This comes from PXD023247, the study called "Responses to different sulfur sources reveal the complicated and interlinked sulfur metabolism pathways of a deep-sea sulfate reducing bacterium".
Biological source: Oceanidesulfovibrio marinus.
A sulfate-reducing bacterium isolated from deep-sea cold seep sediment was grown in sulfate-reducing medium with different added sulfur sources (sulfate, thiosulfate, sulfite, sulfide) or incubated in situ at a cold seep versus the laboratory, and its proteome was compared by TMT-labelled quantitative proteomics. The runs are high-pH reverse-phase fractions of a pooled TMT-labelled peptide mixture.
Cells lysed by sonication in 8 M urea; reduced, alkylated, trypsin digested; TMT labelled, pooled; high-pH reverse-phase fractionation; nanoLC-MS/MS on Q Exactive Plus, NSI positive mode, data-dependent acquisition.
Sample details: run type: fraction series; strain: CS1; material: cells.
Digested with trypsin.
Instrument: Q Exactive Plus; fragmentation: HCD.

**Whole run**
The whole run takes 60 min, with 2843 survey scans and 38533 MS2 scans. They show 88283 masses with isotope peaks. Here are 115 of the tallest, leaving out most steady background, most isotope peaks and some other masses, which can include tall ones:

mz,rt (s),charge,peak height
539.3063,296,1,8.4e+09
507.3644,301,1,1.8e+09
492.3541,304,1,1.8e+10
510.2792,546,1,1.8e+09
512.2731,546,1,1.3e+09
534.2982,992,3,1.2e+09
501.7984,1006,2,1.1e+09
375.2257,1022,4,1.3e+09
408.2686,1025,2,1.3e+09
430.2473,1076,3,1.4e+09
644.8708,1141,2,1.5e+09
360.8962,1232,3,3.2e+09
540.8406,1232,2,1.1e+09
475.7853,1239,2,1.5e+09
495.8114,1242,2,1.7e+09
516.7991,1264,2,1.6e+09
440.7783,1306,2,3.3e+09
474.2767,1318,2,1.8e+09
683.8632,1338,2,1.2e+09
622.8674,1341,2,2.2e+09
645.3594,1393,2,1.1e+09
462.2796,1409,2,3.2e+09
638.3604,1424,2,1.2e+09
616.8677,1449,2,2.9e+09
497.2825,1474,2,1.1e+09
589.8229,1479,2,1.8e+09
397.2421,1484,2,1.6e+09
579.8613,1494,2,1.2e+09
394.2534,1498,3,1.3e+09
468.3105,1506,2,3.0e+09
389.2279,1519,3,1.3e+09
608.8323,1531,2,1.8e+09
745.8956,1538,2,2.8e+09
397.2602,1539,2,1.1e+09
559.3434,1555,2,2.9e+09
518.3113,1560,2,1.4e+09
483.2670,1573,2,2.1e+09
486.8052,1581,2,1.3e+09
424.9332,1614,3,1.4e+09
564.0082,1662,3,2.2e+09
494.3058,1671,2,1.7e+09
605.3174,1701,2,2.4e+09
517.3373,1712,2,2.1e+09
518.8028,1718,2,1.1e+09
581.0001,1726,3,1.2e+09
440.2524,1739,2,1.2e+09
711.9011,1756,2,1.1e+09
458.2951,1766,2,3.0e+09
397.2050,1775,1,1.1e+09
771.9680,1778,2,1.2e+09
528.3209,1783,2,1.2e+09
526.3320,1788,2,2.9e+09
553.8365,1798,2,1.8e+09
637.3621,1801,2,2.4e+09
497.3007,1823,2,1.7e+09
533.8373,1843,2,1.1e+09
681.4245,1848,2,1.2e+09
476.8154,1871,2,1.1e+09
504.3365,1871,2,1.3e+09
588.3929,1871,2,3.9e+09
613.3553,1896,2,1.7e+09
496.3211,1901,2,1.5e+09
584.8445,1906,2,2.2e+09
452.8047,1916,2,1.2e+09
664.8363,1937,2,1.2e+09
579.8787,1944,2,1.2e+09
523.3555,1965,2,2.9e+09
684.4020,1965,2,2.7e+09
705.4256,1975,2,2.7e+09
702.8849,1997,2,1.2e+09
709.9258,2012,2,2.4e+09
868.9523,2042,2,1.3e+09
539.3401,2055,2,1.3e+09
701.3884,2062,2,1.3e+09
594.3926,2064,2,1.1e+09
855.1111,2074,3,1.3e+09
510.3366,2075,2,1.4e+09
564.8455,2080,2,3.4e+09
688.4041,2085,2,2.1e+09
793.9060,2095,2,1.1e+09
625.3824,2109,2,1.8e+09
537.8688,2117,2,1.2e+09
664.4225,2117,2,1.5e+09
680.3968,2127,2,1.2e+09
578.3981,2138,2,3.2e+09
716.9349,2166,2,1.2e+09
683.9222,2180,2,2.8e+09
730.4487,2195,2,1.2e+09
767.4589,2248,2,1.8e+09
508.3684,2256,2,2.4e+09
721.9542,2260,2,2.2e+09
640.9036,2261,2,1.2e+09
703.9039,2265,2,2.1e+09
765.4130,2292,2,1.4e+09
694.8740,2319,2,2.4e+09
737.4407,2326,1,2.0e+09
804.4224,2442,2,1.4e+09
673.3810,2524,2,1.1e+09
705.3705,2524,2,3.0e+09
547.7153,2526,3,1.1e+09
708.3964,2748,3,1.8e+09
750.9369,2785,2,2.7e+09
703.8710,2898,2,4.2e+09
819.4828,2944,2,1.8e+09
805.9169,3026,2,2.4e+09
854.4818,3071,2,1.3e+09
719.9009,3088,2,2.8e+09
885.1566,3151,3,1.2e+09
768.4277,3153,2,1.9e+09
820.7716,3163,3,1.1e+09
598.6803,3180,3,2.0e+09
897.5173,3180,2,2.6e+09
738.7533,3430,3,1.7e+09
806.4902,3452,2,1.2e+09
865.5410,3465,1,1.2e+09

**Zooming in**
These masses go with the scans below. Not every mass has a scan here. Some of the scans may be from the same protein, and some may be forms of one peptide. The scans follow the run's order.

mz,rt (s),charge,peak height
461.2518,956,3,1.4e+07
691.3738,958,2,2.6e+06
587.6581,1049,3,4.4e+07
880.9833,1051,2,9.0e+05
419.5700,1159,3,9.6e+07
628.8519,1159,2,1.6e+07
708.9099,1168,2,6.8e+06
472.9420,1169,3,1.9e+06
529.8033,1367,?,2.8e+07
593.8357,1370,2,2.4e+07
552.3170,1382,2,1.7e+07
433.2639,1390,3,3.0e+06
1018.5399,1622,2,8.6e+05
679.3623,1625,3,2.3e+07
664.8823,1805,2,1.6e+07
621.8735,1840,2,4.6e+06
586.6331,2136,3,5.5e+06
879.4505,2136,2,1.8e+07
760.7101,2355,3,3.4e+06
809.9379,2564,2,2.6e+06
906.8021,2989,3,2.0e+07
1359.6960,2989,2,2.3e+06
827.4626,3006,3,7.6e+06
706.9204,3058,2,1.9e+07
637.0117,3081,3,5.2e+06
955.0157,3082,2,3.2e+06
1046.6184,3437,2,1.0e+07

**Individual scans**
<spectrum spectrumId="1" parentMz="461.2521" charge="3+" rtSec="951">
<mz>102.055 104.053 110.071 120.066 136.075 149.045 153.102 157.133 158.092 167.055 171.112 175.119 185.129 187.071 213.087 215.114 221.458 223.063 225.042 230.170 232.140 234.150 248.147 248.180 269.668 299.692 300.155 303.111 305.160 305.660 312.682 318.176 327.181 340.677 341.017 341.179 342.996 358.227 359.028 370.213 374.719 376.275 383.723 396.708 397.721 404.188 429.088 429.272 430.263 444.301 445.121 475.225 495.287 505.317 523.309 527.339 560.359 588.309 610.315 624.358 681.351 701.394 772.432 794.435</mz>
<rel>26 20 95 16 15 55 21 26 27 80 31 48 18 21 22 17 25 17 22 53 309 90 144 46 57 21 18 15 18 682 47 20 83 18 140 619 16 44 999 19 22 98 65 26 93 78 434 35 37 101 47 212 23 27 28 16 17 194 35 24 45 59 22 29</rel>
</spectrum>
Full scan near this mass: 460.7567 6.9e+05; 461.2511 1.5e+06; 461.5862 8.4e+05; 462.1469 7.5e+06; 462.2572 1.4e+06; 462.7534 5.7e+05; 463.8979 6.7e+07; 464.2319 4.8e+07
Putative peptide: [TMT6plex]-AGHDALLAGDGR
P(correct): 99%
Other possibilities: n/a
Source protein: Sensory/regulatory protein RpfC (DQK91_15265, A0A6P1ZDP1)
Ions assigned: imm. H = 110.071, int AL-CO = 157.133, y1-NH3 = 158.092, y1 = 175.119, int AL = 185.129, int DA = 187.071, y2-NH3 = 215.114, intact tag = 230.170, y2 = 232.140, b3²⁺ = 248.147, int DAL = 300.155, b4²⁺ = 305.660, b5²⁺ = 341.179, b2 = 358.227, b6²⁺ = 397.721, y4 = 404.188, y5 = 475.225, b3 = 495.287, y6 = 588.309, b4 = 610.315, b5 = 681.351, y7 = 701.394, y8 = 772.432, b6 = 794.435

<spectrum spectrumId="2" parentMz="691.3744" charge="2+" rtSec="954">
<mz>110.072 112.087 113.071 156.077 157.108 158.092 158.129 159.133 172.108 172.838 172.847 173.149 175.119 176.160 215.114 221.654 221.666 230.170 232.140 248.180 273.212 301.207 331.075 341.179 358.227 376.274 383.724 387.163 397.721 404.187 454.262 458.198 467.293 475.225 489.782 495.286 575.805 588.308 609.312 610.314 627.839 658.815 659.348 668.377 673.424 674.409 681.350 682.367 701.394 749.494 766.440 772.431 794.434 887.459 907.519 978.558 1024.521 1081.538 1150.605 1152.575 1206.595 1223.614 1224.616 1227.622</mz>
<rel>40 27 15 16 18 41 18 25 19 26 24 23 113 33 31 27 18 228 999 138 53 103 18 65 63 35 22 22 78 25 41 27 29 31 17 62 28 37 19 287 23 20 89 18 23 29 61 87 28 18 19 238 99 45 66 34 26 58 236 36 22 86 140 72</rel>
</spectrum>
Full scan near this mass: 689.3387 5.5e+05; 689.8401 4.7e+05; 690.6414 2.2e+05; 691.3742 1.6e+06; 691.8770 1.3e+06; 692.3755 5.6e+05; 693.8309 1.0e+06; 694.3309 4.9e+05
The same neutral mass as scan 1, in a different charge state and at about the same time. Shared peaks include scan 1's b6²⁺, y1, y2, y4, y5, y6, y7 and y8.
Putative peptide: [TMT6plex]-AGHDALLAGDGR
P(correct): 99%
Other possibilities: n/a
Source protein: Sensory/regulatory protein RpfC (DQK91_15265, A0A6P1ZDP1)
Ions assigned: imm. H = 110.072, imm. R-NH3 = 112.087, y1-H2O = 157.108, y1-NH3 = 158.092, y1 = 175.119, y2-NH3 = 215.114, intact tag = 230.170, y2 = 232.140, a1 = 273.212, b1 = 301.207, b2 = 358.227, y4-NH3 = 387.163, b6²⁺ = 397.721, y4 = 404.187, b7²⁺ = 454.262, y5-NH3 = 458.198, a3 = 467.293, y5 = 475.225, b8²⁺ = 489.782, b3 = 495.286, b10²⁺ = 575.805, y6 = 588.308, b4 = 610.314, b5 = 681.350, precursor-H2O²⁺ = 682.367, y7 = 701.394, a6 = 766.440, y8 = 772.431, b6 = 794.434, y9 = 887.459, b7 = 907.519, b8 = 978.558, y10 = 1024.521, y11 = 1081.538, b10 = 1150.605

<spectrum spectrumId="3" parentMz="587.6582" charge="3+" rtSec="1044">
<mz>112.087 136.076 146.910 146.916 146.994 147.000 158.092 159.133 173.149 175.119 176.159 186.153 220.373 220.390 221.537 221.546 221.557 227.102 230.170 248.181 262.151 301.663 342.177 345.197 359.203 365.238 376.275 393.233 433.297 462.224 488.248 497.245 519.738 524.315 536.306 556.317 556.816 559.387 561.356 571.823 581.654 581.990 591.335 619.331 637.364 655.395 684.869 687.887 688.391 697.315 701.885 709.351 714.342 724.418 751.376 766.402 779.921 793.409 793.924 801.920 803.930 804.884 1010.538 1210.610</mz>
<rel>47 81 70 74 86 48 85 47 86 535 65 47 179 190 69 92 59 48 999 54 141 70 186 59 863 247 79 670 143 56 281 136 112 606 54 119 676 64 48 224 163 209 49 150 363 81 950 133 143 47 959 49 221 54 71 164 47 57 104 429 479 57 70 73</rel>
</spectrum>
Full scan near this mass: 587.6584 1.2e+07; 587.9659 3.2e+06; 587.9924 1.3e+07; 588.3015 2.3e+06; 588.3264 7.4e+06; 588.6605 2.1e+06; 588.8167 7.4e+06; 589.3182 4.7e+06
Putative peptide: [TMT6plex]-YPEAK[TMT6plex]PEEPSR
P(correct): 99%
Other possibilities: n/a
Source protein: Glycosyltransferase family 1 protein (DQK91_05445, A0A6P1ZP45)
Ions assigned: imm. R-NH3 = 112.087, imm. Y = 136.076, y1-NH3 = 158.092, y1 = 175.119, int PE = 227.102, intact tag = 230.170, y2 = 262.151, y3-NH3 = 342.177, y3 = 359.203, a1 = 365.238, b1 = 393.233, y4 = 488.248, b5²⁺ = 524.315, y7²⁺ = 536.306, y8²⁺ = 571.823, precursor-H2O³⁺ = 581.654, precursor-H2O³⁺ M+1 = 581.990, a3 = 591.335, b3 = 619.331, b7²⁺ = 637.364, int PEAK[TMT6plex] = 655.395, y10²⁺ = 684.869, y6-NH3 = 697.315, b8²⁺ = 701.885, y6 = 714.342, b10²⁺ = 793.924

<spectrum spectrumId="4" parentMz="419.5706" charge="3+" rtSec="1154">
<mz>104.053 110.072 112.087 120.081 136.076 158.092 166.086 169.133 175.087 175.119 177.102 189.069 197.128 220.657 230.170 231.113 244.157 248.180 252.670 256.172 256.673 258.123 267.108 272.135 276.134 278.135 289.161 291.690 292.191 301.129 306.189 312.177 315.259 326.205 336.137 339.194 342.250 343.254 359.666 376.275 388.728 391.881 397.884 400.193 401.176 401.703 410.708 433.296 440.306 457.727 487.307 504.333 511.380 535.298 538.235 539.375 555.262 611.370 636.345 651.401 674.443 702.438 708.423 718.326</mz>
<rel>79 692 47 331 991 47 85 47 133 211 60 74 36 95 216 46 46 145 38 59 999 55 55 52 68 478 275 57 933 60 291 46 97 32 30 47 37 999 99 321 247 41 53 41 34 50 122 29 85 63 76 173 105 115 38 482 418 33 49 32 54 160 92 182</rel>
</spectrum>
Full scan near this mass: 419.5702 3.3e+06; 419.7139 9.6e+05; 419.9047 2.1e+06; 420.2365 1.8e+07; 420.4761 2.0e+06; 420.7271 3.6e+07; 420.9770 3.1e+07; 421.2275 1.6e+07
Putative peptide: [TMT6plex]-IPVYHENR
P(correct): 99%
Other possibilities: n/a
Source protein: HlyC/CorC family transporter (DQK91_20820, A0A6P1ZA33)
Ions assigned: imm. H = 110.072, imm. R-NH3 = 112.087, imm. Y = 136.076, y1-NH3 = 158.092, int PV-CO = 169.133, y1 = 175.119, int PV = 197.128, intact tag = 230.170, int HE = 267.108, y2-NH3 = 272.135, y4²⁺ = 278.135, y2 = 289.161, int YH = 301.129, a1 = 315.259, b1 = 343.254, y5²⁺ = 359.666, y3-H2O = 400.193, y3-NH3 = 401.176, b2 = 440.306, y7²⁺ = 457.727, a3 = 511.380, y4-NH3 = 538.235, b3 = 539.375, y4 = 555.262, a4 = 674.443, b4 = 702.438, y5 = 718.326

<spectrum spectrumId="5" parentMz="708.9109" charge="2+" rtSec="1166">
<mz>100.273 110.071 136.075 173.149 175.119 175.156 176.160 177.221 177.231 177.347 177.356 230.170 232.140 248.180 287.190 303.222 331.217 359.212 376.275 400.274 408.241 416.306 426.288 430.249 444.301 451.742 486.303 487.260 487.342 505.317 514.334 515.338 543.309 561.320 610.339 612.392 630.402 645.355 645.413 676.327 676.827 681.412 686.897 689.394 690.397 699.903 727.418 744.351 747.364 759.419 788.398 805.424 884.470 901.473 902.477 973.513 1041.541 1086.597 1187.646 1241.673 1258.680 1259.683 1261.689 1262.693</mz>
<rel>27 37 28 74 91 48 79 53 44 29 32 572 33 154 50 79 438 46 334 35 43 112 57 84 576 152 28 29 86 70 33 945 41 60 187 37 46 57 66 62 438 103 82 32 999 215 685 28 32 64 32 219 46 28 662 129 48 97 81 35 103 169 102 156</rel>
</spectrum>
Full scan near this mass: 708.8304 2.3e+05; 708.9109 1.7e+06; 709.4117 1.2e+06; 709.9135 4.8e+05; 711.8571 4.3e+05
Putative peptide: [TMT6plex]-TIAPN[Deamidated]GQEK[TMT6plex]
P(correct): 99%
Other possibilities: n/a
Source protein: Sensory/regulatory protein RpfC (DQK91_15265, A0A6P1ZDP1)
Ions assigned: intact tag = 230.170, a1 = 303.222, b1 = 331.217, y1 = 376.275, a2 = 416.306, b2-H2O = 426.288, b2 = 444.301, y6²⁺ = 451.742, y7²⁺ = 487.260, a3 = 487.342, y2 = 505.317, b3 = 515.338, b4 = 612.392, y4 = 690.397, precursor-H2O²⁺ = 699.903, b5 = 727.418, y5-NH3 = 788.398, y5 = 805.424, y6-H2O = 884.470, y6 = 902.477, y7 = 973.513, b8 = 1041.541, y8 = 1086.597

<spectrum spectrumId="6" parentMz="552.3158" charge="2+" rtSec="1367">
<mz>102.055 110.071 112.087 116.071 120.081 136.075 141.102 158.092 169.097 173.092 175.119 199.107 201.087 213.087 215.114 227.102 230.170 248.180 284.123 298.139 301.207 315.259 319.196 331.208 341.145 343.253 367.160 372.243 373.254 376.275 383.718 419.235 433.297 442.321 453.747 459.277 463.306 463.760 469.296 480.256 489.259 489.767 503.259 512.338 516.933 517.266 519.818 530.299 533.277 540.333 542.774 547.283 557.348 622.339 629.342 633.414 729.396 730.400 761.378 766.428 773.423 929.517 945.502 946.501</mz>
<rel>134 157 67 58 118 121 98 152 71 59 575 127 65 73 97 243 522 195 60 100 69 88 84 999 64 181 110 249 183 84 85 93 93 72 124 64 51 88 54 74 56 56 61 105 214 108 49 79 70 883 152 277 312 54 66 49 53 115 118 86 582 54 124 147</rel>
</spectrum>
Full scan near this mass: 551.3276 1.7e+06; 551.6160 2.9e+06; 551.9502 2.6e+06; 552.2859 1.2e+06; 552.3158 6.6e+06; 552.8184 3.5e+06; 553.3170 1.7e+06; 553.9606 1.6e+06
Putative peptide: [TMT6plex]-IVDTDVGR
P(correct): 90%
Other possibilities: n/a
Source protein: Sensory/regulatory protein RpfC (DQK91_15265, A0A6P1ZDP1)
Ions assigned: imm. R-NH3 = 112.087, y1-NH3 = 158.092, y1 = 175.119, y2-NH3 = 215.114, intact tag = 230.170, a1 = 315.259, y3 = 331.208, b1 = 343.253, b2 = 442.321, y5 = 547.283, b3 = 557.348, y7 = 761.378, b5 = 773.423, b7 = 929.517

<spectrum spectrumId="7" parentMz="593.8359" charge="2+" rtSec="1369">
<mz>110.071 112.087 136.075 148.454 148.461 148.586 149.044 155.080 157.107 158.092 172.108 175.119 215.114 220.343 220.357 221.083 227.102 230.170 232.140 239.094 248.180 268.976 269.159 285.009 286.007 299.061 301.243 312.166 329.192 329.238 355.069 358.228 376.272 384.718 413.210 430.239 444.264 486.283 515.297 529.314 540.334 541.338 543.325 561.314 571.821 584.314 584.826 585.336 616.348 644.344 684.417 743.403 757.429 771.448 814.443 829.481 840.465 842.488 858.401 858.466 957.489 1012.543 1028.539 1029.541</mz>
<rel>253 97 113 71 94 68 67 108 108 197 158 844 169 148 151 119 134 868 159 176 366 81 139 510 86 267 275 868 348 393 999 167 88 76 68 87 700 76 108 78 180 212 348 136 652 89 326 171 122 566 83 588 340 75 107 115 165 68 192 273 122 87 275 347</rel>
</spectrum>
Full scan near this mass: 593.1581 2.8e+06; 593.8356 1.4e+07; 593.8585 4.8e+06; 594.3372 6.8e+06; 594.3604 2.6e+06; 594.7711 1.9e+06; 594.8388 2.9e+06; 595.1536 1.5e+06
Putative peptide: [TMT6plex]-VDAELTPGR
P(correct): 99%
Other possibilities: n/a
Source protein: Glycosyltransferase family 1 protein (E8L03_01320, A0ABX6NC37)
Ions assigned: imm. R-NH3 = 112.087, int PG = 155.080, y1-H2O = 157.107, y1-NH3 = 158.092, y1 = 175.119, y2-NH3 = 215.114, intact tag = 230.170, y2 = 232.140, a1 = 301.243, y3-NH3 = 312.166, y3 = 329.192, b1 = 329.238, y4-NH3 = 413.210, y4 = 430.239, b2 = 444.264, b3 = 515.297, y5 = 543.325, precursor-H2O²⁺ = 584.826, a4 = 616.348, b4 = 644.344, y7 = 743.403, b5 = 757.429, b6-H2O = 840.465, b8 = 1012.543

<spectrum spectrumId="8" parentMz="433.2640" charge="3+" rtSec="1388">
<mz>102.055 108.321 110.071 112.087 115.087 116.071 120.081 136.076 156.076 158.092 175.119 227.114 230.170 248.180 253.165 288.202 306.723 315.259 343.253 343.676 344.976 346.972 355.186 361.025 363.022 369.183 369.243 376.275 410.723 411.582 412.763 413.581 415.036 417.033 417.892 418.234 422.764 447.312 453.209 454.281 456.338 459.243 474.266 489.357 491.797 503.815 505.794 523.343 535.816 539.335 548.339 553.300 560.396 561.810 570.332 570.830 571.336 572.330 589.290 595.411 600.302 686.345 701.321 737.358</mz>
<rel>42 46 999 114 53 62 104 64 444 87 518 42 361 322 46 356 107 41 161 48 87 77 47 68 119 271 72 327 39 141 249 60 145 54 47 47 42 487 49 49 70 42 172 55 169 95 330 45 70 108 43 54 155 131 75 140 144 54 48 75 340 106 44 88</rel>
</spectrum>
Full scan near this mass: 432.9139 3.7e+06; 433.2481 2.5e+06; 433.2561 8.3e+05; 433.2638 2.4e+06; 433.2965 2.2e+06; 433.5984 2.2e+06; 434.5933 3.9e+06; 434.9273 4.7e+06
Putative peptide: [TMT6plex]-IIRPDGEIR
P(correct): 99%
Other possibilities: n/a
Source protein: Sensory/regulatory protein RpfC (DQK91_15265, A0A6P1ZDP1)
Ions assigned: imm. E = 102.055, imm. R-NH3 = 112.087, y1-NH3 = 158.092, y1 = 175.119, intact tag = 230.170, y2 = 288.202, b3²⁺ = 306.723, a1 = 315.259, b1 = 343.253, y6²⁺ = 343.676, b5²⁺ = 412.763, b2 = 456.338, y4 = 474.266, b7²⁺ = 505.794, y5 = 589.290, b3-NH3 = 595.411, y6 = 686.345

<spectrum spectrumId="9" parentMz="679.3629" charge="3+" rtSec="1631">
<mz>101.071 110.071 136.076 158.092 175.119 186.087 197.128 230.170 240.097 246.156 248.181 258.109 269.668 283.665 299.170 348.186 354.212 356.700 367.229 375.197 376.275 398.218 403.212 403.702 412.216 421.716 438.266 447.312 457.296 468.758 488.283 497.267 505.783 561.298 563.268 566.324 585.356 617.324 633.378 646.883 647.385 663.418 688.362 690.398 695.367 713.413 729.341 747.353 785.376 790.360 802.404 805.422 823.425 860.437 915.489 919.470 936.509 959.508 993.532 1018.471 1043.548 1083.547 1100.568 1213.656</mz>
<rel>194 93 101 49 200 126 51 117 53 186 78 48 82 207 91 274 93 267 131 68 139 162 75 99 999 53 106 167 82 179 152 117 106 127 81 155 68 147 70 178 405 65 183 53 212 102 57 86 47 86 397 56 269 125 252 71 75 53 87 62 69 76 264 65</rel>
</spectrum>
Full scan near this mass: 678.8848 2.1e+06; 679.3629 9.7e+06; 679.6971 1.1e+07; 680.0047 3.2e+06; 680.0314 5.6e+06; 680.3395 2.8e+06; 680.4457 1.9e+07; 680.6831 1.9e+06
Putative peptide: [TMT6plex]-HAQEQLGQLNAELEAR
P(correct): 99%
Other possibilities: n/a
Source protein: Sensory/regulatory protein RpfC (DQK91_15265, A0A6P1ZDP1)
Ions assigned: imm. Q = 101.071, imm. H = 110.071, y1-NH3 = 158.092, y1 = 175.119, int GQ = 186.087, intact tag = 230.170, int QE-H2O = 240.097, y2 = 246.156, int QE = 258.109, b3²⁺ = 283.665, int QLG = 299.170, b4²⁺ = 348.186, b1 = 367.229, y3 = 375.197, b5-H2O²⁺ = 403.212, b5-NH3²⁺ = 403.702, b5²⁺ = 412.216, b2 = 438.266, b6²⁺ = 468.758, y4 = 488.283, b7²⁺ = 497.267, b8²⁺ = 561.298, b3 = 566.324, y5 = 617.324, y6 = 688.362, b4 = 695.367, y7-NH3 = 785.376, y7 = 802.404, b5-H2O = 805.422, b5 = 823.425, y8 = 915.489, b6 = 936.509, b7 = 993.532, y9 = 1043.548, y10-NH3 = 1083.547, y10 = 1100.568, y11 = 1213.656

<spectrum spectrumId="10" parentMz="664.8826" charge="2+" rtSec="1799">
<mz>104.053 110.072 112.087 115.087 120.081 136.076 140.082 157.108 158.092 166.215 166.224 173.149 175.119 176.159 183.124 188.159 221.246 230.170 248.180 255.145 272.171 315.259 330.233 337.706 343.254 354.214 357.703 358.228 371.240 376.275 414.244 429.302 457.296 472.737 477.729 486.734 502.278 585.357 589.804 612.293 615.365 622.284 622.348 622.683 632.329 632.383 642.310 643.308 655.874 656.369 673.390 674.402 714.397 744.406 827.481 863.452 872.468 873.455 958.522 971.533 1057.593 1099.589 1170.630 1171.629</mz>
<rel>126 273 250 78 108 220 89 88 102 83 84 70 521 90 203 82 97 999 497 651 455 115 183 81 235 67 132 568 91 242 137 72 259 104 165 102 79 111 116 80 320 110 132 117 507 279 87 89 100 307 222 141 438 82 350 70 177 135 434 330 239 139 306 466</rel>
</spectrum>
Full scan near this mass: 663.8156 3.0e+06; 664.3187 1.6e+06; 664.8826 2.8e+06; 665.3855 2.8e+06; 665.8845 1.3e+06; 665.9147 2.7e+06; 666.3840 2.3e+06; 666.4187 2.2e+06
Putative peptide: [TMT6plex]-QVQEIMVPR
P(correct): 99%
Other possibilities: n/a
Source protein: HlyC/CorC family transporter (DQK91_20820, A0A6P1ZA33)
Ions assigned: imm. M = 104.053, imm. R-NH3 = 112.087, y1-H2O = 157.108, y1-NH3 = 158.092, y1 = 175.119, intact tag = 230.170, y2-NH3 = 255.145, y2 = 272.171, a1 = 330.233, y3-NH3 = 354.214, b1 = 358.228, y3 = 371.240, a2 = 429.302, b2 = 457.296, y4 = 502.278, b3 = 585.357, y5 = 615.365, precursor-H2O²⁺ = 655.874, precursor-NH3²⁺ = 656.369, b4 = 714.397, y6 = 744.406, b5 = 827.481, y7 = 872.468, b6 = 958.522, y8 = 971.533, b7 = 1057.593

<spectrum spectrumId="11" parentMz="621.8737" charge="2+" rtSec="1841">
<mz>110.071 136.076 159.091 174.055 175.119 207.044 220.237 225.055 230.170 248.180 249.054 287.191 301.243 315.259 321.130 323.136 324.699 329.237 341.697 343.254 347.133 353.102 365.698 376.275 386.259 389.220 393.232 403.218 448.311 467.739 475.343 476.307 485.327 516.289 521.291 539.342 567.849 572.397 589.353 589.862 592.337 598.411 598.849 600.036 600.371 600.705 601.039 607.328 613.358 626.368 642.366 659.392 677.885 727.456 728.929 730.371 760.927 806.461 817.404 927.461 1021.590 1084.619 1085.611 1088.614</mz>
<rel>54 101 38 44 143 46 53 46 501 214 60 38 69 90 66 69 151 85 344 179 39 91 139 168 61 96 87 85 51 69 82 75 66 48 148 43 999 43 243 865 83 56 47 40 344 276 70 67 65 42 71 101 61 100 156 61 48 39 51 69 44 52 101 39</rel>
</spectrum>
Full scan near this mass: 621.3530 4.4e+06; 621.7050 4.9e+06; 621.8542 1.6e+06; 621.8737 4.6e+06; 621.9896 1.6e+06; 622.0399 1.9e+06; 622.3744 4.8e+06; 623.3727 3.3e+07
Putative peptide: [TMT6plex]-GVVLEINNR
P(correct): 90%
Other possibilities: n/a
Source protein: histidine kinase (E8L03_10700, A0ABX6NI55)
Ions assigned: y1 = 175.119, intact tag = 230.170, b1 = 287.191, b2 = 386.259, b3 = 485.327, y4 = 516.289, b4 = 598.411, precursor-NH3²⁺ = 613.358, b5 = 727.456

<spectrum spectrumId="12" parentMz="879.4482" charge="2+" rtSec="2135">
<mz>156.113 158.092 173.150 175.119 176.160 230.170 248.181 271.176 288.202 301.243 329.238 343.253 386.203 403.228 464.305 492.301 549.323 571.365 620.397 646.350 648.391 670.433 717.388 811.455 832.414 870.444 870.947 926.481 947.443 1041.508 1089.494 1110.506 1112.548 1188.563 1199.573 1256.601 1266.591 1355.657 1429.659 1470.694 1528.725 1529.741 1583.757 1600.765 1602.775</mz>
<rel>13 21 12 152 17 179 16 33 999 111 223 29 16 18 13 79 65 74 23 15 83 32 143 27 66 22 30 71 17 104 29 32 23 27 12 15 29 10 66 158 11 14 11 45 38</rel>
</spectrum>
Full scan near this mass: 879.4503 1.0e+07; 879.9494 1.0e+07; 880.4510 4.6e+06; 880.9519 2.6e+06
Putative peptide: [TMT6plex]-VYGVYDDASGVDIR
P(correct): 99%
Other possibilities: n/a
Source protein: Alkyl hydroperoxide reductase C (E8L03_16885, A0ABX6NP67)
Ions assigned: y1-NH3 = 158.092, y1 = 175.119, intact tag = 230.170, y2-NH3 = 271.176, y2 = 288.202, a1 = 301.243, b1 = 329.238, y3-NH3 = 386.203, y3 = 403.228, a2 = 464.305, b2 = 492.301, b3 = 549.323, a4 = 620.397, y6 = 646.350, b4 = 648.391, y7 = 717.388, b5 = 811.455, y8 = 832.414, precursor-H2O²⁺ = 870.444, precursor-H2O²⁺ M+1 = 870.947, b6 = 926.481, y9 = 947.443, b7 = 1041.508, y10 = 1110.506, b8 = 1112.548, b9 = 1199.573, b10 = 1256.601, y12 = 1266.591, b11 = 1355.657, y13 = 1429.659, b12 = 1470.694

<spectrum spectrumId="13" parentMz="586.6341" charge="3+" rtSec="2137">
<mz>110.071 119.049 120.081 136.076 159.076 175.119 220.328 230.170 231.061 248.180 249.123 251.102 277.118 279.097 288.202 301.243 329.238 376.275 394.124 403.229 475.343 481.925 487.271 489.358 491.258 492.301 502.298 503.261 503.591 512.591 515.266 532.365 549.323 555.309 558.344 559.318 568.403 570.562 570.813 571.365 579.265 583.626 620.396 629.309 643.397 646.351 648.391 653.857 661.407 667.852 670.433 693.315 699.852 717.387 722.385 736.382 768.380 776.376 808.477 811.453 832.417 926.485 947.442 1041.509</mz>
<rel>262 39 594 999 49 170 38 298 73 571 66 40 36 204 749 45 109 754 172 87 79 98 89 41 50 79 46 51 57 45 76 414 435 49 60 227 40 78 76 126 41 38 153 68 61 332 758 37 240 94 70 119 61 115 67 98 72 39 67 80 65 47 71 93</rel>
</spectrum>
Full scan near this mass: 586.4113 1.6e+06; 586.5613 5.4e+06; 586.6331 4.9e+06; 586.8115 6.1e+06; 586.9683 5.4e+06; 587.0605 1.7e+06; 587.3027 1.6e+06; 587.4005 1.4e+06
The same neutral mass as scan 12, in a different charge state and at about the same time. The peaks in common include scan 12's b7, y1, y2, y3, y6, y7, y8 and y9.
Putative peptide: [TMT6plex]-VYGVYDDASGVDIR
P(correct): 99%
Other possibilities: n/a
Source protein: Alkyl hydroperoxide reductase C (E8L03_16885, A0ABX6NP67)
Ions assigned: imm. Y = 136.076, int AS = 159.076, y1 = 175.119, intact tag = 230.170, int DD = 231.061, int YD-CO = 251.102, int YD = 279.097, y2 = 288.202, a1 = 301.243, b1 = 329.238, int YDD = 394.124, y3 = 403.229, b2 = 492.301, y4 = 502.298, b3 = 549.323, y5 = 559.318, a4 = 620.396, y6 = 646.351, b4 = 648.391, y7 = 717.387, b5 = 811.453, y8 = 832.417, b6 = 926.485, y9 = 947.442, b7 = 1041.509

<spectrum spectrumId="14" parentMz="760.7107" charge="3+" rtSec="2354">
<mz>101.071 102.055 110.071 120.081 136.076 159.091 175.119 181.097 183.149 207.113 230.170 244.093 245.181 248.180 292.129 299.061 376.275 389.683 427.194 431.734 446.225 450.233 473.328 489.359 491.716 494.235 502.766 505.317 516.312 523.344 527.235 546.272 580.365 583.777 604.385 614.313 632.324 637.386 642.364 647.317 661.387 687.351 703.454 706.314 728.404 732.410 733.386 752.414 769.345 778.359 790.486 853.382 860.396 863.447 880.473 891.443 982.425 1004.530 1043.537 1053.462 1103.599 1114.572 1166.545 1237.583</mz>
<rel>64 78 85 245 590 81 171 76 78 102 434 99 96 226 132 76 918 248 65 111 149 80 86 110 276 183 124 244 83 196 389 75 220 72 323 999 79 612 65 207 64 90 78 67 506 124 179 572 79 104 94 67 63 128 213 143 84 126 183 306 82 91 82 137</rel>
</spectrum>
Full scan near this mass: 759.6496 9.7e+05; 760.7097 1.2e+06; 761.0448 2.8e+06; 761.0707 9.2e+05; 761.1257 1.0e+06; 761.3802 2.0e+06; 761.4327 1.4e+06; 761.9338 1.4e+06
Putative peptide: VGHEAPDFEALAYQDGGFK[TMT6plex]
P(correct): 99%
Other possibilities: n/a
Source protein: Alkyl hydroperoxide reductase C (E8L03_16885, A0ABX6NP67)
Ions assigned: imm. Q = 101.071, imm. E = 102.055, imm. H = 110.071, imm. F = 120.081, imm. Y = 136.076, intact tag = 230.170, int QD = 244.093, int YQ = 292.129, y1 = 376.275, b8²⁺ = 427.194, y6-H2O²⁺ = 431.734, b9²⁺ = 491.716, b5 = 494.235, y2 = 523.344, b10²⁺ = 527.235, y3 = 580.365, b11²⁺ = 583.777, y4 = 637.386, b7 = 706.314, y5 = 752.414, b8 = 853.382, y6-NH3 = 863.447, y6 = 880.473, b9 = 982.425, y7 = 1043.537, b10 = 1053.462, y8 = 1114.572, b11 = 1166.545, b12 = 1237.583

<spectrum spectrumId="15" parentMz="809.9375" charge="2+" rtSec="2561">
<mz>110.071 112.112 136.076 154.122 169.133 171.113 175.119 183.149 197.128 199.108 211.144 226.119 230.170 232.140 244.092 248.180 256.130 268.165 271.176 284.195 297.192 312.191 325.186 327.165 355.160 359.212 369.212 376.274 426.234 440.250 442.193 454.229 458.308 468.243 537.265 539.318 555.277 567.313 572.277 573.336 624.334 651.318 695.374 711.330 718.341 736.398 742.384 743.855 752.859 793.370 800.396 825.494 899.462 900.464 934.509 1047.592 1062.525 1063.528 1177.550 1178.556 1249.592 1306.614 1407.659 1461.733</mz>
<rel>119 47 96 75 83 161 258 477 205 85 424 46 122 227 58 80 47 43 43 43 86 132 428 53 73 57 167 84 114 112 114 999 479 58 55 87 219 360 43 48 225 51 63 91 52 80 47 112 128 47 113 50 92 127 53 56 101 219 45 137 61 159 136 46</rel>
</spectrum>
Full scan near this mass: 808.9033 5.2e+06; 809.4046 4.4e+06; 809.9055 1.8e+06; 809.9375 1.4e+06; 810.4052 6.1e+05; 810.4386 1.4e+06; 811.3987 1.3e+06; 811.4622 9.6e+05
Putative peptide: [TMT6plex]-EYELLGLPAGDGR
P(correct): 90%
Other possibilities: n/a
Source protein: Sensory/regulatory protein RpfC (DQK91_15265, A0A6P1ZDP1)
Ions assigned: imm. Y = 136.076, y1 = 175.119, intact tag = 230.170, y2 = 232.140, b1 = 359.212, y6 = 572.277, b3 = 651.318, y8 = 742.384, b6 = 934.509, b7 = 1047.592

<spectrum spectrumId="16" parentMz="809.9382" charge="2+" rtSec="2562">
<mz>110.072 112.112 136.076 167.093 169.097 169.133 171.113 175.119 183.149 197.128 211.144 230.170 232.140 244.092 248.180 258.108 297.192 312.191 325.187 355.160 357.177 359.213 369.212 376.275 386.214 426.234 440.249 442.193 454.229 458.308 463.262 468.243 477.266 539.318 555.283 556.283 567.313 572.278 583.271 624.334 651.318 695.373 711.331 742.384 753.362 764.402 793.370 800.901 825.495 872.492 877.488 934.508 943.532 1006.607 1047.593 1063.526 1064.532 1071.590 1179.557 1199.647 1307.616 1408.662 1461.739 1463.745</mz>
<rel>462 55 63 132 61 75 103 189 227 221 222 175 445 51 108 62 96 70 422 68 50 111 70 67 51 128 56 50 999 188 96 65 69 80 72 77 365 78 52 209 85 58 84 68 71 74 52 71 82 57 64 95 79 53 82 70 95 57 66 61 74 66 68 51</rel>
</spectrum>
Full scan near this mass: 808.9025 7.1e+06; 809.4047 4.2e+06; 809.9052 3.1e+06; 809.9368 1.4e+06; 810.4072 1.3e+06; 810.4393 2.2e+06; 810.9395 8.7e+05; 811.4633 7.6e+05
The same precursor as scan 15 and at about the same time. The peaks in common include scan 15's b1, b3, b6, b7, y1, y2, y6 and y8.
Putative peptide: [TMT6plex]-EYELLGLPAGDGR
P(correct): 99%
Other possibilities: n/a
Source protein: Sensory/regulatory protein RpfC (DQK91_15265, A0A6P1ZDP1)
Ions assigned: imm. Y = 136.076, y1 = 175.119, intact tag = 230.170, y2 = 232.140, b1 = 359.213, y6 = 572.278, b3 = 651.318, y8 = 742.384, b4 = 764.402, b5 = 877.488, b6 = 934.508, b7 = 1047.593

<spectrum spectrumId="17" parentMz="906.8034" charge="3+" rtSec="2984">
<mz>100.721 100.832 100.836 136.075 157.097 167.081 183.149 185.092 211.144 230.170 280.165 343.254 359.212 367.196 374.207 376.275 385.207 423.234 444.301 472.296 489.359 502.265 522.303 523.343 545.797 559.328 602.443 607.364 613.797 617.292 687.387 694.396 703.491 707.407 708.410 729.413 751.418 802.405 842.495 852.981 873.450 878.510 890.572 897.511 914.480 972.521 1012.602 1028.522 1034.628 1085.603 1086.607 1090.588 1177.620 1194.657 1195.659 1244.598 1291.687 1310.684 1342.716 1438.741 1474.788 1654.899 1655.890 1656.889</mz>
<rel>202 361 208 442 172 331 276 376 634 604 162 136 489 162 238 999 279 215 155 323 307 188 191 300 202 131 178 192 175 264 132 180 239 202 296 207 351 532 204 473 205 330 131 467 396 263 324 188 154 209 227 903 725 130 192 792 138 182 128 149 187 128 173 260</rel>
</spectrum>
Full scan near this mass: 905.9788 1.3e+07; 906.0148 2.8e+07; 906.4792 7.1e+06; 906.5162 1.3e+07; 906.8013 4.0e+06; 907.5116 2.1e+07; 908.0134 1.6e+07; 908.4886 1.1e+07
Putative peptide: [TMT6plex]-ITYSGYNTDPSISPDGSLVVFTR
P(correct): 99%
Other possibilities: n/a
Source protein: Translocation protein TolB (DQK91_09460, A0A6P1ZGY7)
Ions assigned: imm. Y = 136.075, intact tag = 230.170, b1 = 343.254, int PSIS = 385.207, y3 = 423.234, b2 = 444.301, y4 = 522.303, y10²⁺ = 545.797, b3 = 607.364, b4 = 694.396, b5 = 751.418, y8 = 878.510, b6 = 914.480, b7 = 1028.522, y10 = 1090.588, y11 = 1177.620, b9 = 1244.598, y14 = 1474.788

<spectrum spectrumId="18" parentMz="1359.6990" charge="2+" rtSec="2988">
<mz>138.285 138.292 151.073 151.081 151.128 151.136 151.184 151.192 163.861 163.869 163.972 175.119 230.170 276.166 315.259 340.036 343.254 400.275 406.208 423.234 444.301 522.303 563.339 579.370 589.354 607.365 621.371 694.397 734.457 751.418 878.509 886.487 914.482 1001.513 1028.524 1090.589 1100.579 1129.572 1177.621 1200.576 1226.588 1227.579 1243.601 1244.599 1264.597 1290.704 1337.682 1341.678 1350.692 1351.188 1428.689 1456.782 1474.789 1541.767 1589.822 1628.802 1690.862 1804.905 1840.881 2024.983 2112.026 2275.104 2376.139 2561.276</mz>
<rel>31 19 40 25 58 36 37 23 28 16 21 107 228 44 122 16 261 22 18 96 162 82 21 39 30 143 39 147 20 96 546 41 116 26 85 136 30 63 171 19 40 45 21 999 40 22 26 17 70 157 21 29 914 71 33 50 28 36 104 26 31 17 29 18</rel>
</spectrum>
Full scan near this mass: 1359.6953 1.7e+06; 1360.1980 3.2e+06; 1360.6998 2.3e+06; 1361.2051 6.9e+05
Same neutral mass as scan 17, at another charge and at about the same time. Shared peaks include scan 17's b7, b9, y3, y4, y8, y10, y11 and y14.
Putative peptide: [TMT6plex]-ITYSGYNTDPSISPDGSLVVFTR
P(correct): 99%
Other possibilities: n/a
Source protein: Translocation protein TolB (DQK91_09460, A0A6P1ZGY7)
Ions assigned: y1 = 175.119, intact tag = 230.170, y2 = 276.166, a1 = 315.259, b1 = 343.254, y3-NH3 = 406.208, y3 = 423.234, b2 = 444.301, y4 = 522.303, a3 = 579.370, b3-H2O = 589.354, b3 = 607.365, y5 = 621.371, b4 = 694.397, y6 = 734.457, b5 = 751.418, y8 = 878.509, a6 = 886.487, b6 = 914.482, b7 = 1028.524, y10 = 1090.589, b8 = 1129.572, y11 = 1177.621, b9-H2O = 1226.588, b9-NH3 = 1227.579, b9 = 1244.599, y12 = 1290.704, precursor-H2O²⁺ = 1350.692, precursor-NH3²⁺ = 1351.188, b11 = 1428.689, y14-H2O = 1456.782, y14 = 1474.789, b12 = 1541.767, y15 = 1589.822, b13 = 1628.802, y16 = 1690.862, y17 = 1804.905, b15 = 1840.881, y19 = 2024.983, y20 = 2112.026, y21 = 2275.104, y22 = 2376.139

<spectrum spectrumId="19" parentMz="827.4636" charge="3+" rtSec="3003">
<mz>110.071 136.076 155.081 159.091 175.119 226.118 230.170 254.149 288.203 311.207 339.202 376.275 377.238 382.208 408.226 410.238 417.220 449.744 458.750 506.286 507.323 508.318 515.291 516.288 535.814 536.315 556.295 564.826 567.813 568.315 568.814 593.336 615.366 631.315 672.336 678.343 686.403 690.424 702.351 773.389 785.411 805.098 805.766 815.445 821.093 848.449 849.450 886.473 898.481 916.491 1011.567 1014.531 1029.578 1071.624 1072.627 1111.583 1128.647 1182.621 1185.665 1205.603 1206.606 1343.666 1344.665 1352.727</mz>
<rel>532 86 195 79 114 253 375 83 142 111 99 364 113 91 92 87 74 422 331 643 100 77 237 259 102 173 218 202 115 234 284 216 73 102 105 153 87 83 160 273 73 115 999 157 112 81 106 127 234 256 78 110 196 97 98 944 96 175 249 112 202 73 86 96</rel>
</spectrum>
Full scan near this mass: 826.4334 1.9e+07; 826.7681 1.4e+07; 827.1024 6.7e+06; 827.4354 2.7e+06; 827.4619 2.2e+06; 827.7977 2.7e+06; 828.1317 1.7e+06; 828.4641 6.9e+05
Putative peptide: [TMT6plex]-INASAETLVGIAPGAIAADVNQR
P(correct): 99%
Other possibilities: n/a
Source protein: Sensory/regulatory protein RpfC (DQK91_15265, A0A6P1ZDP1)
Ions assigned: y1 = 175.119, int APG = 226.118, intact tag = 230.170, int GIAP = 339.202, int PGAIA = 410.238, y3 = 417.220, y4 = 516.288, y11²⁺ = 556.295, b4 = 615.366, y5 = 631.315, b5 = 686.403, y6 = 702.351, y7 = 773.389, b6 = 815.445, y8 = 886.473, b7-H2O = 898.481, b7 = 916.491, b8-H2O = 1011.567, y10 = 1014.531, b8 = 1029.578, y11 = 1111.583, b9 = 1128.647, y12 = 1182.621, b10 = 1185.665, y14 = 1352.727

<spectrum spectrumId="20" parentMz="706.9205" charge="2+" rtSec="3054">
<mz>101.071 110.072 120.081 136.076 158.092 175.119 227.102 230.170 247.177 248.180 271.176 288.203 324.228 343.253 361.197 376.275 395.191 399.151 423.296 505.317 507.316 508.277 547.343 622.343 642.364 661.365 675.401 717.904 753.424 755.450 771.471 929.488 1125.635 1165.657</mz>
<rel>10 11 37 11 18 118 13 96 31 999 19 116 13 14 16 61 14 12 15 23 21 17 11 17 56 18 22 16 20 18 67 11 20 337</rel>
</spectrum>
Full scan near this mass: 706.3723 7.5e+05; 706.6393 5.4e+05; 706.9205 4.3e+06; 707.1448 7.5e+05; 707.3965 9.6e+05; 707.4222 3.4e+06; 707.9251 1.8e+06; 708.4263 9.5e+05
Putative peptide: [TMT6plex]-VLDTLQPLER
P(correct): 45%
Other possibilities: [TMT6plex]-VLDTLQPELR, probability 40%
Source protein: Sensory/regulatory protein RpfC (DQK91_15265, A0A6P1ZDP1), if the peptide is right
Ions assigned under the best match: imm. Q = 101.071, y1-NH3 = 158.092, y1 = 175.119, intact tag = 230.170, y5 = 642.364, y6 = 755.450, b5 = 771.471

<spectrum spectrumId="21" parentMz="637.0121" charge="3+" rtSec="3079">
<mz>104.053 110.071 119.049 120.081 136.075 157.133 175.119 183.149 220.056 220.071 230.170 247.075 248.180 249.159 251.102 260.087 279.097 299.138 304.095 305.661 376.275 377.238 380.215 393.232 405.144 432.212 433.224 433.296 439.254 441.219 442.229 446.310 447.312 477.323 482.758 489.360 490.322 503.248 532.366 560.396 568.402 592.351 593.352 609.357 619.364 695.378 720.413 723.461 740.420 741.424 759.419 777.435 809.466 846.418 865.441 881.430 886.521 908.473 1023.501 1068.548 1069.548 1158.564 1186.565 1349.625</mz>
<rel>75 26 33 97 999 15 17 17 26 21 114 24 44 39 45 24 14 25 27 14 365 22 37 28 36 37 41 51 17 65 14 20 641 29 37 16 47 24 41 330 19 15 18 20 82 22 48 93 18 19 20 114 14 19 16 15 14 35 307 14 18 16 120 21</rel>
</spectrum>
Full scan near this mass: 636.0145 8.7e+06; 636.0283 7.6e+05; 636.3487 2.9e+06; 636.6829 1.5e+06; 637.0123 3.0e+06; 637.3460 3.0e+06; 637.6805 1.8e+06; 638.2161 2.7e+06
Putative peptide: [TMT6plex]-FIETGMDYYLAK[TMT6plex]
P(correct): 99%
Other possibilities: n/a
Source protein: Sensory/regulatory protein RpfC (DQK91_15265, A0A6P1ZDP1)
Ions assigned: imm. M = 104.053, imm. F = 120.081, imm. Y = 136.075, intact tag = 230.170, int MD = 247.075, int DY-CO = 251.102, int DY = 279.097, int GMD = 304.095, y1 = 376.275, b1 = 377.238, int TGMD = 405.144, y2 = 447.312, b2 = 490.322, y3 = 560.396, b3 = 619.364, b4 = 720.413, y4 = 723.461, b5-H2O = 759.419, b5 = 777.435, y5 = 886.521, b6 = 908.473, b7 = 1023.501, a8 = 1158.564, b8 = 1186.565, b9 = 1349.625

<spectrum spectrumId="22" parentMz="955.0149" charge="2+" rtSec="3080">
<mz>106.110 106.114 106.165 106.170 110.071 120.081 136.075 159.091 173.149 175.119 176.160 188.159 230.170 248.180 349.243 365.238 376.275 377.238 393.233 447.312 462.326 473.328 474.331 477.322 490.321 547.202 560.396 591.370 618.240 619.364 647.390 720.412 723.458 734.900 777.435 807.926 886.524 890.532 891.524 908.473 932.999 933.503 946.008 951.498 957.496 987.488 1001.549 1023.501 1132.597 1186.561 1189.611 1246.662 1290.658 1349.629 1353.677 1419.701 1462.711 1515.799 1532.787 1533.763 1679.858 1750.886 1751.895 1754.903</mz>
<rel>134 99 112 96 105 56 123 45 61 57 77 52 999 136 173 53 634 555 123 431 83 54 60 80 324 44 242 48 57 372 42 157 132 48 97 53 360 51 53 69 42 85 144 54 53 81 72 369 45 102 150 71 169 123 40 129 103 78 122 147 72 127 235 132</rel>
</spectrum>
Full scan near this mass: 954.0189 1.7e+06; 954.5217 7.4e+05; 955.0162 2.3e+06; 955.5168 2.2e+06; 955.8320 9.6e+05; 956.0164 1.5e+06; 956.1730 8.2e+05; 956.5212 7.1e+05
The same neutral mass as scan 21, at another charge and at about the same time. Shared peaks include scan 21's b7, b8, b9, y1, y2, y3, y4 and y5.
Putative peptide: [TMT6plex]-FIETGMDYYLAK[TMT6plex]
P(correct): 99%
Other possibilities: n/a
Source protein: Sensory/regulatory protein RpfC (DQK91_15265, A0A6P1ZDP1)
Ions assigned: imm. F = 120.081, imm. Y = 136.075, intact tag = 230.170, a1 = 349.243, y1 = 376.275, b1 = 377.238, y2 = 447.312, a2 = 462.326, b2 = 490.321, y3 = 560.396, a3 = 591.370, b3 = 619.364, b4 = 720.412, y4 = 723.458, b5 = 777.435, y5 = 886.524, b6 = 908.473, precursor-H2O²⁺ = 946.008, y6 = 1001.549, b7 = 1023.501, y7 = 1132.597, b8 = 1186.561, y8 = 1189.611, y9 = 1290.658, b9 = 1349.629, y10 = 1419.701, b10 = 1462.711, y11 = 1532.787

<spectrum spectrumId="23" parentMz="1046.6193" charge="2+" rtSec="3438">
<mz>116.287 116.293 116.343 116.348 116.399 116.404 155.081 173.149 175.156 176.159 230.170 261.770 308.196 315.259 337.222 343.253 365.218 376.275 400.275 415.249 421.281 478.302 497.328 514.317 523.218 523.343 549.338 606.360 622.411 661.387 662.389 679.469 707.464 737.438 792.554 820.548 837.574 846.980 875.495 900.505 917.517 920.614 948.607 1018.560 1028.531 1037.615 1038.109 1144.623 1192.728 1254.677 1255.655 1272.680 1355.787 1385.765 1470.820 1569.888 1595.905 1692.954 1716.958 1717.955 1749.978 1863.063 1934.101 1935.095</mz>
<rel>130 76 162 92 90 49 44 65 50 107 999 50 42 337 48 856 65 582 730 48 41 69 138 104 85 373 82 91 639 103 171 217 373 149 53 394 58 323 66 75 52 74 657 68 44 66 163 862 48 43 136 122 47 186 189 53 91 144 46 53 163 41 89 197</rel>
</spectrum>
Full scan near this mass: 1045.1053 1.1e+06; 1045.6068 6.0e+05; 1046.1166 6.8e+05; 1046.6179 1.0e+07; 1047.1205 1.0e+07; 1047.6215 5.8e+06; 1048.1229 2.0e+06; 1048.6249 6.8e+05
Putative peptide: [TMT6plex]-LGPPILQPFYDVFK[TMT6plex]
P(correct): 99%
Other possibilities: n/a
Source protein: NADH-quinone oxidoreductase subunit H (E8L03_00065, A0ABX6NBE8)
Ions assigned: int GP = 155.081, intact tag = 230.170, int PPI = 308.196, a1 = 315.259, b1 = 343.253, int GPPI = 365.218, y1 = 376.275, b2 = 400.275, int PPIL = 421.281, b3 = 497.328, int PFYD = 523.218, y2 = 523.343, int PPILQ = 549.338, y3 = 622.411, a5 = 679.469, b5 = 707.464, y4 = 737.438, a6 = 792.554, b6 = 820.548, y12²⁺ = 846.980, y13²⁺ = 875.495, y5 = 900.505, a7 = 920.614, b7 = 948.607, precursor-H2O²⁺ = 1037.615, precursor-NH3²⁺ = 1038.109, y7 = 1144.623, b9 = 1192.728, y8-H2O = 1254.677, y8-NH3 = 1255.655, y8 = 1272.680, b10 = 1355.787, y9 = 1385.765, b11 = 1470.820, b12 = 1569.888, y11 = 1595.905, y12 = 1692.954, b13 = 1716.958, b13 M+1 = 1717.955, y13 = 1749.978

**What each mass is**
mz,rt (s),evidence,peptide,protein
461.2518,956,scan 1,[TMT6plex]-AGHDALLAGDGR,Sensory/regulatory protein RpfC (A0A6P1ZDP1)
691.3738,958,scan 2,[TMT6plex]-AGHDALLAGDGR,Sensory/regulatory protein RpfC (A0A6P1ZDP1)
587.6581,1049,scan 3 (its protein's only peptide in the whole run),[TMT6plex]-YPEAK[TMT6plex]PEEPSR,Glycosyltransferase family 1 protein (A0A6P1ZP45) (rests on one peptide)
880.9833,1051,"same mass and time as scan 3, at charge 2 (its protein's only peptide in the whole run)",[TMT6plex]-YPEAK[TMT6plex]PEEPSR,Glycosyltransferase family 1 protein (A0A6P1ZP45) (rests on one peptide)
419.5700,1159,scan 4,[TMT6plex]-IPVYHENR,HlyC/CorC family transporter (A0A6P1ZA33)
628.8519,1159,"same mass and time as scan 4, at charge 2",[TMT6plex]-IPVYHENR,HlyC/CorC family transporter (A0A6P1ZA33)
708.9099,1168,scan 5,[TMT6plex]-TIAPN[Deamidated]GQEK[TMT6plex],Sensory/regulatory protein RpfC (A0A6P1ZDP1)
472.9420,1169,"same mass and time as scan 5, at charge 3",[TMT6plex]-TIAPN[Deamidated]GQEK[TMT6plex],Sensory/regulatory protein RpfC (A0A6P1ZDP1)
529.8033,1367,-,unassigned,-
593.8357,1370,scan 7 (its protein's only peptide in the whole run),[TMT6plex]-VDAELTPGR,Glycosyltransferase family 1 protein (A0ABX6NC37) (rests on one peptide)
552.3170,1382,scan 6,[TMT6plex]-IVDTDVGR,Sensory/regulatory protein RpfC (A0A6P1ZDP1)
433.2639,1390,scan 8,[TMT6plex]-IIRPDGEIR,Sensory/regulatory protein RpfC (A0A6P1ZDP1)
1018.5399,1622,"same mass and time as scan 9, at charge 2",[TMT6plex]-HAQEQLGQLNAELEAR,Sensory/regulatory protein RpfC (A0A6P1ZDP1)
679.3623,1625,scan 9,[TMT6plex]-HAQEQLGQLNAELEAR,Sensory/regulatory protein RpfC (A0A6P1ZDP1)
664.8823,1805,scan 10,[TMT6plex]-QVQEIMVPR,HlyC/CorC family transporter (A0A6P1ZA33)
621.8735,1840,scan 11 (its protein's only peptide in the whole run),[TMT6plex]-GVVLEINNR,histidine kinase (A0ABX6NI55) (rests on one peptide)
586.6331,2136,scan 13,[TMT6plex]-VYGVYDDASGVDIR,Alkyl hydroperoxide reductase C (A0ABX6NP67)
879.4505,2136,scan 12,[TMT6plex]-VYGVYDDASGVDIR,Alkyl hydroperoxide reductase C (A0ABX6NP67)
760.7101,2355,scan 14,VGHEAPDFEALAYQDGGFK[TMT6plex],Alkyl hydroperoxide reductase C (A0ABX6NP67)
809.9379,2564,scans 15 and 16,[TMT6plex]-EYELLGLPAGDGR,Sensory/regulatory protein RpfC (A0A6P1ZDP1)
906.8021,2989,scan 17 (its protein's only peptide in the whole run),[TMT6plex]-ITYSGYNTDPSISPDGSLVVFTR,Translocation protein TolB (A0A6P1ZGY7) (rests on one peptide)
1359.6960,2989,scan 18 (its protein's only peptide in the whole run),[TMT6plex]-ITYSGYNTDPSISPDGSLVVFTR,Translocation protein TolB (A0A6P1ZGY7) (rests on one peptide)
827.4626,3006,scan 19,[TMT6plex]-INASAETLVGIAPGAIAADVNQR,Sensory/regulatory protein RpfC (A0A6P1ZDP1)
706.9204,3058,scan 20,[TMT6plex]-VLDTLQPLER (only a guess),"Sensory/regulatory protein RpfC (A0A6P1ZDP1), if the peptide is right"
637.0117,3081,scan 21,[TMT6plex]-FIETGMDYYLAK[TMT6plex],Sensory/regulatory protein RpfC (A0A6P1ZDP1)
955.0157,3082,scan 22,[TMT6plex]-FIETGMDYYLAK[TMT6plex],Sensory/regulatory protein RpfC (A0A6P1ZDP1)
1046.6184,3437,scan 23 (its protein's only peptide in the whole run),[TMT6plex]-LGPPILQPFYDVFK[TMT6plex],NADH-quinone oxidoreductase subunit H (A0ABX6NBE8) (rests on one peptide)

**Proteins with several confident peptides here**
- Scans 1, 2, 5, 6, 8, 9, 15, 16, 19, 21 and 22: 8 peptides of Sensory/regulatory protein RpfC (DQK91_15265, A0A6P1ZDP1). These scans cover residues 758-765, 834-849, 894-916, 1032-1044, 1082-1090, 1453-1461, 1783-1794 and 1855-1866 of its 1897 residues. Scan 20 may belong here too.
- Scans 4 and 10: 2 peptides of HlyC/CorC family transporter (DQK91_20820, A0A6P1ZA33). These scans cover residues 56-64 and 91-98 of its 287 residues.
- Scans 12, 13 and 14: 2 peptides of Alkyl hydroperoxide reductase C (E8L03_16885, A0ABX6NP67). These scans cover residues 23-41 and 129-142 of its 222 residues.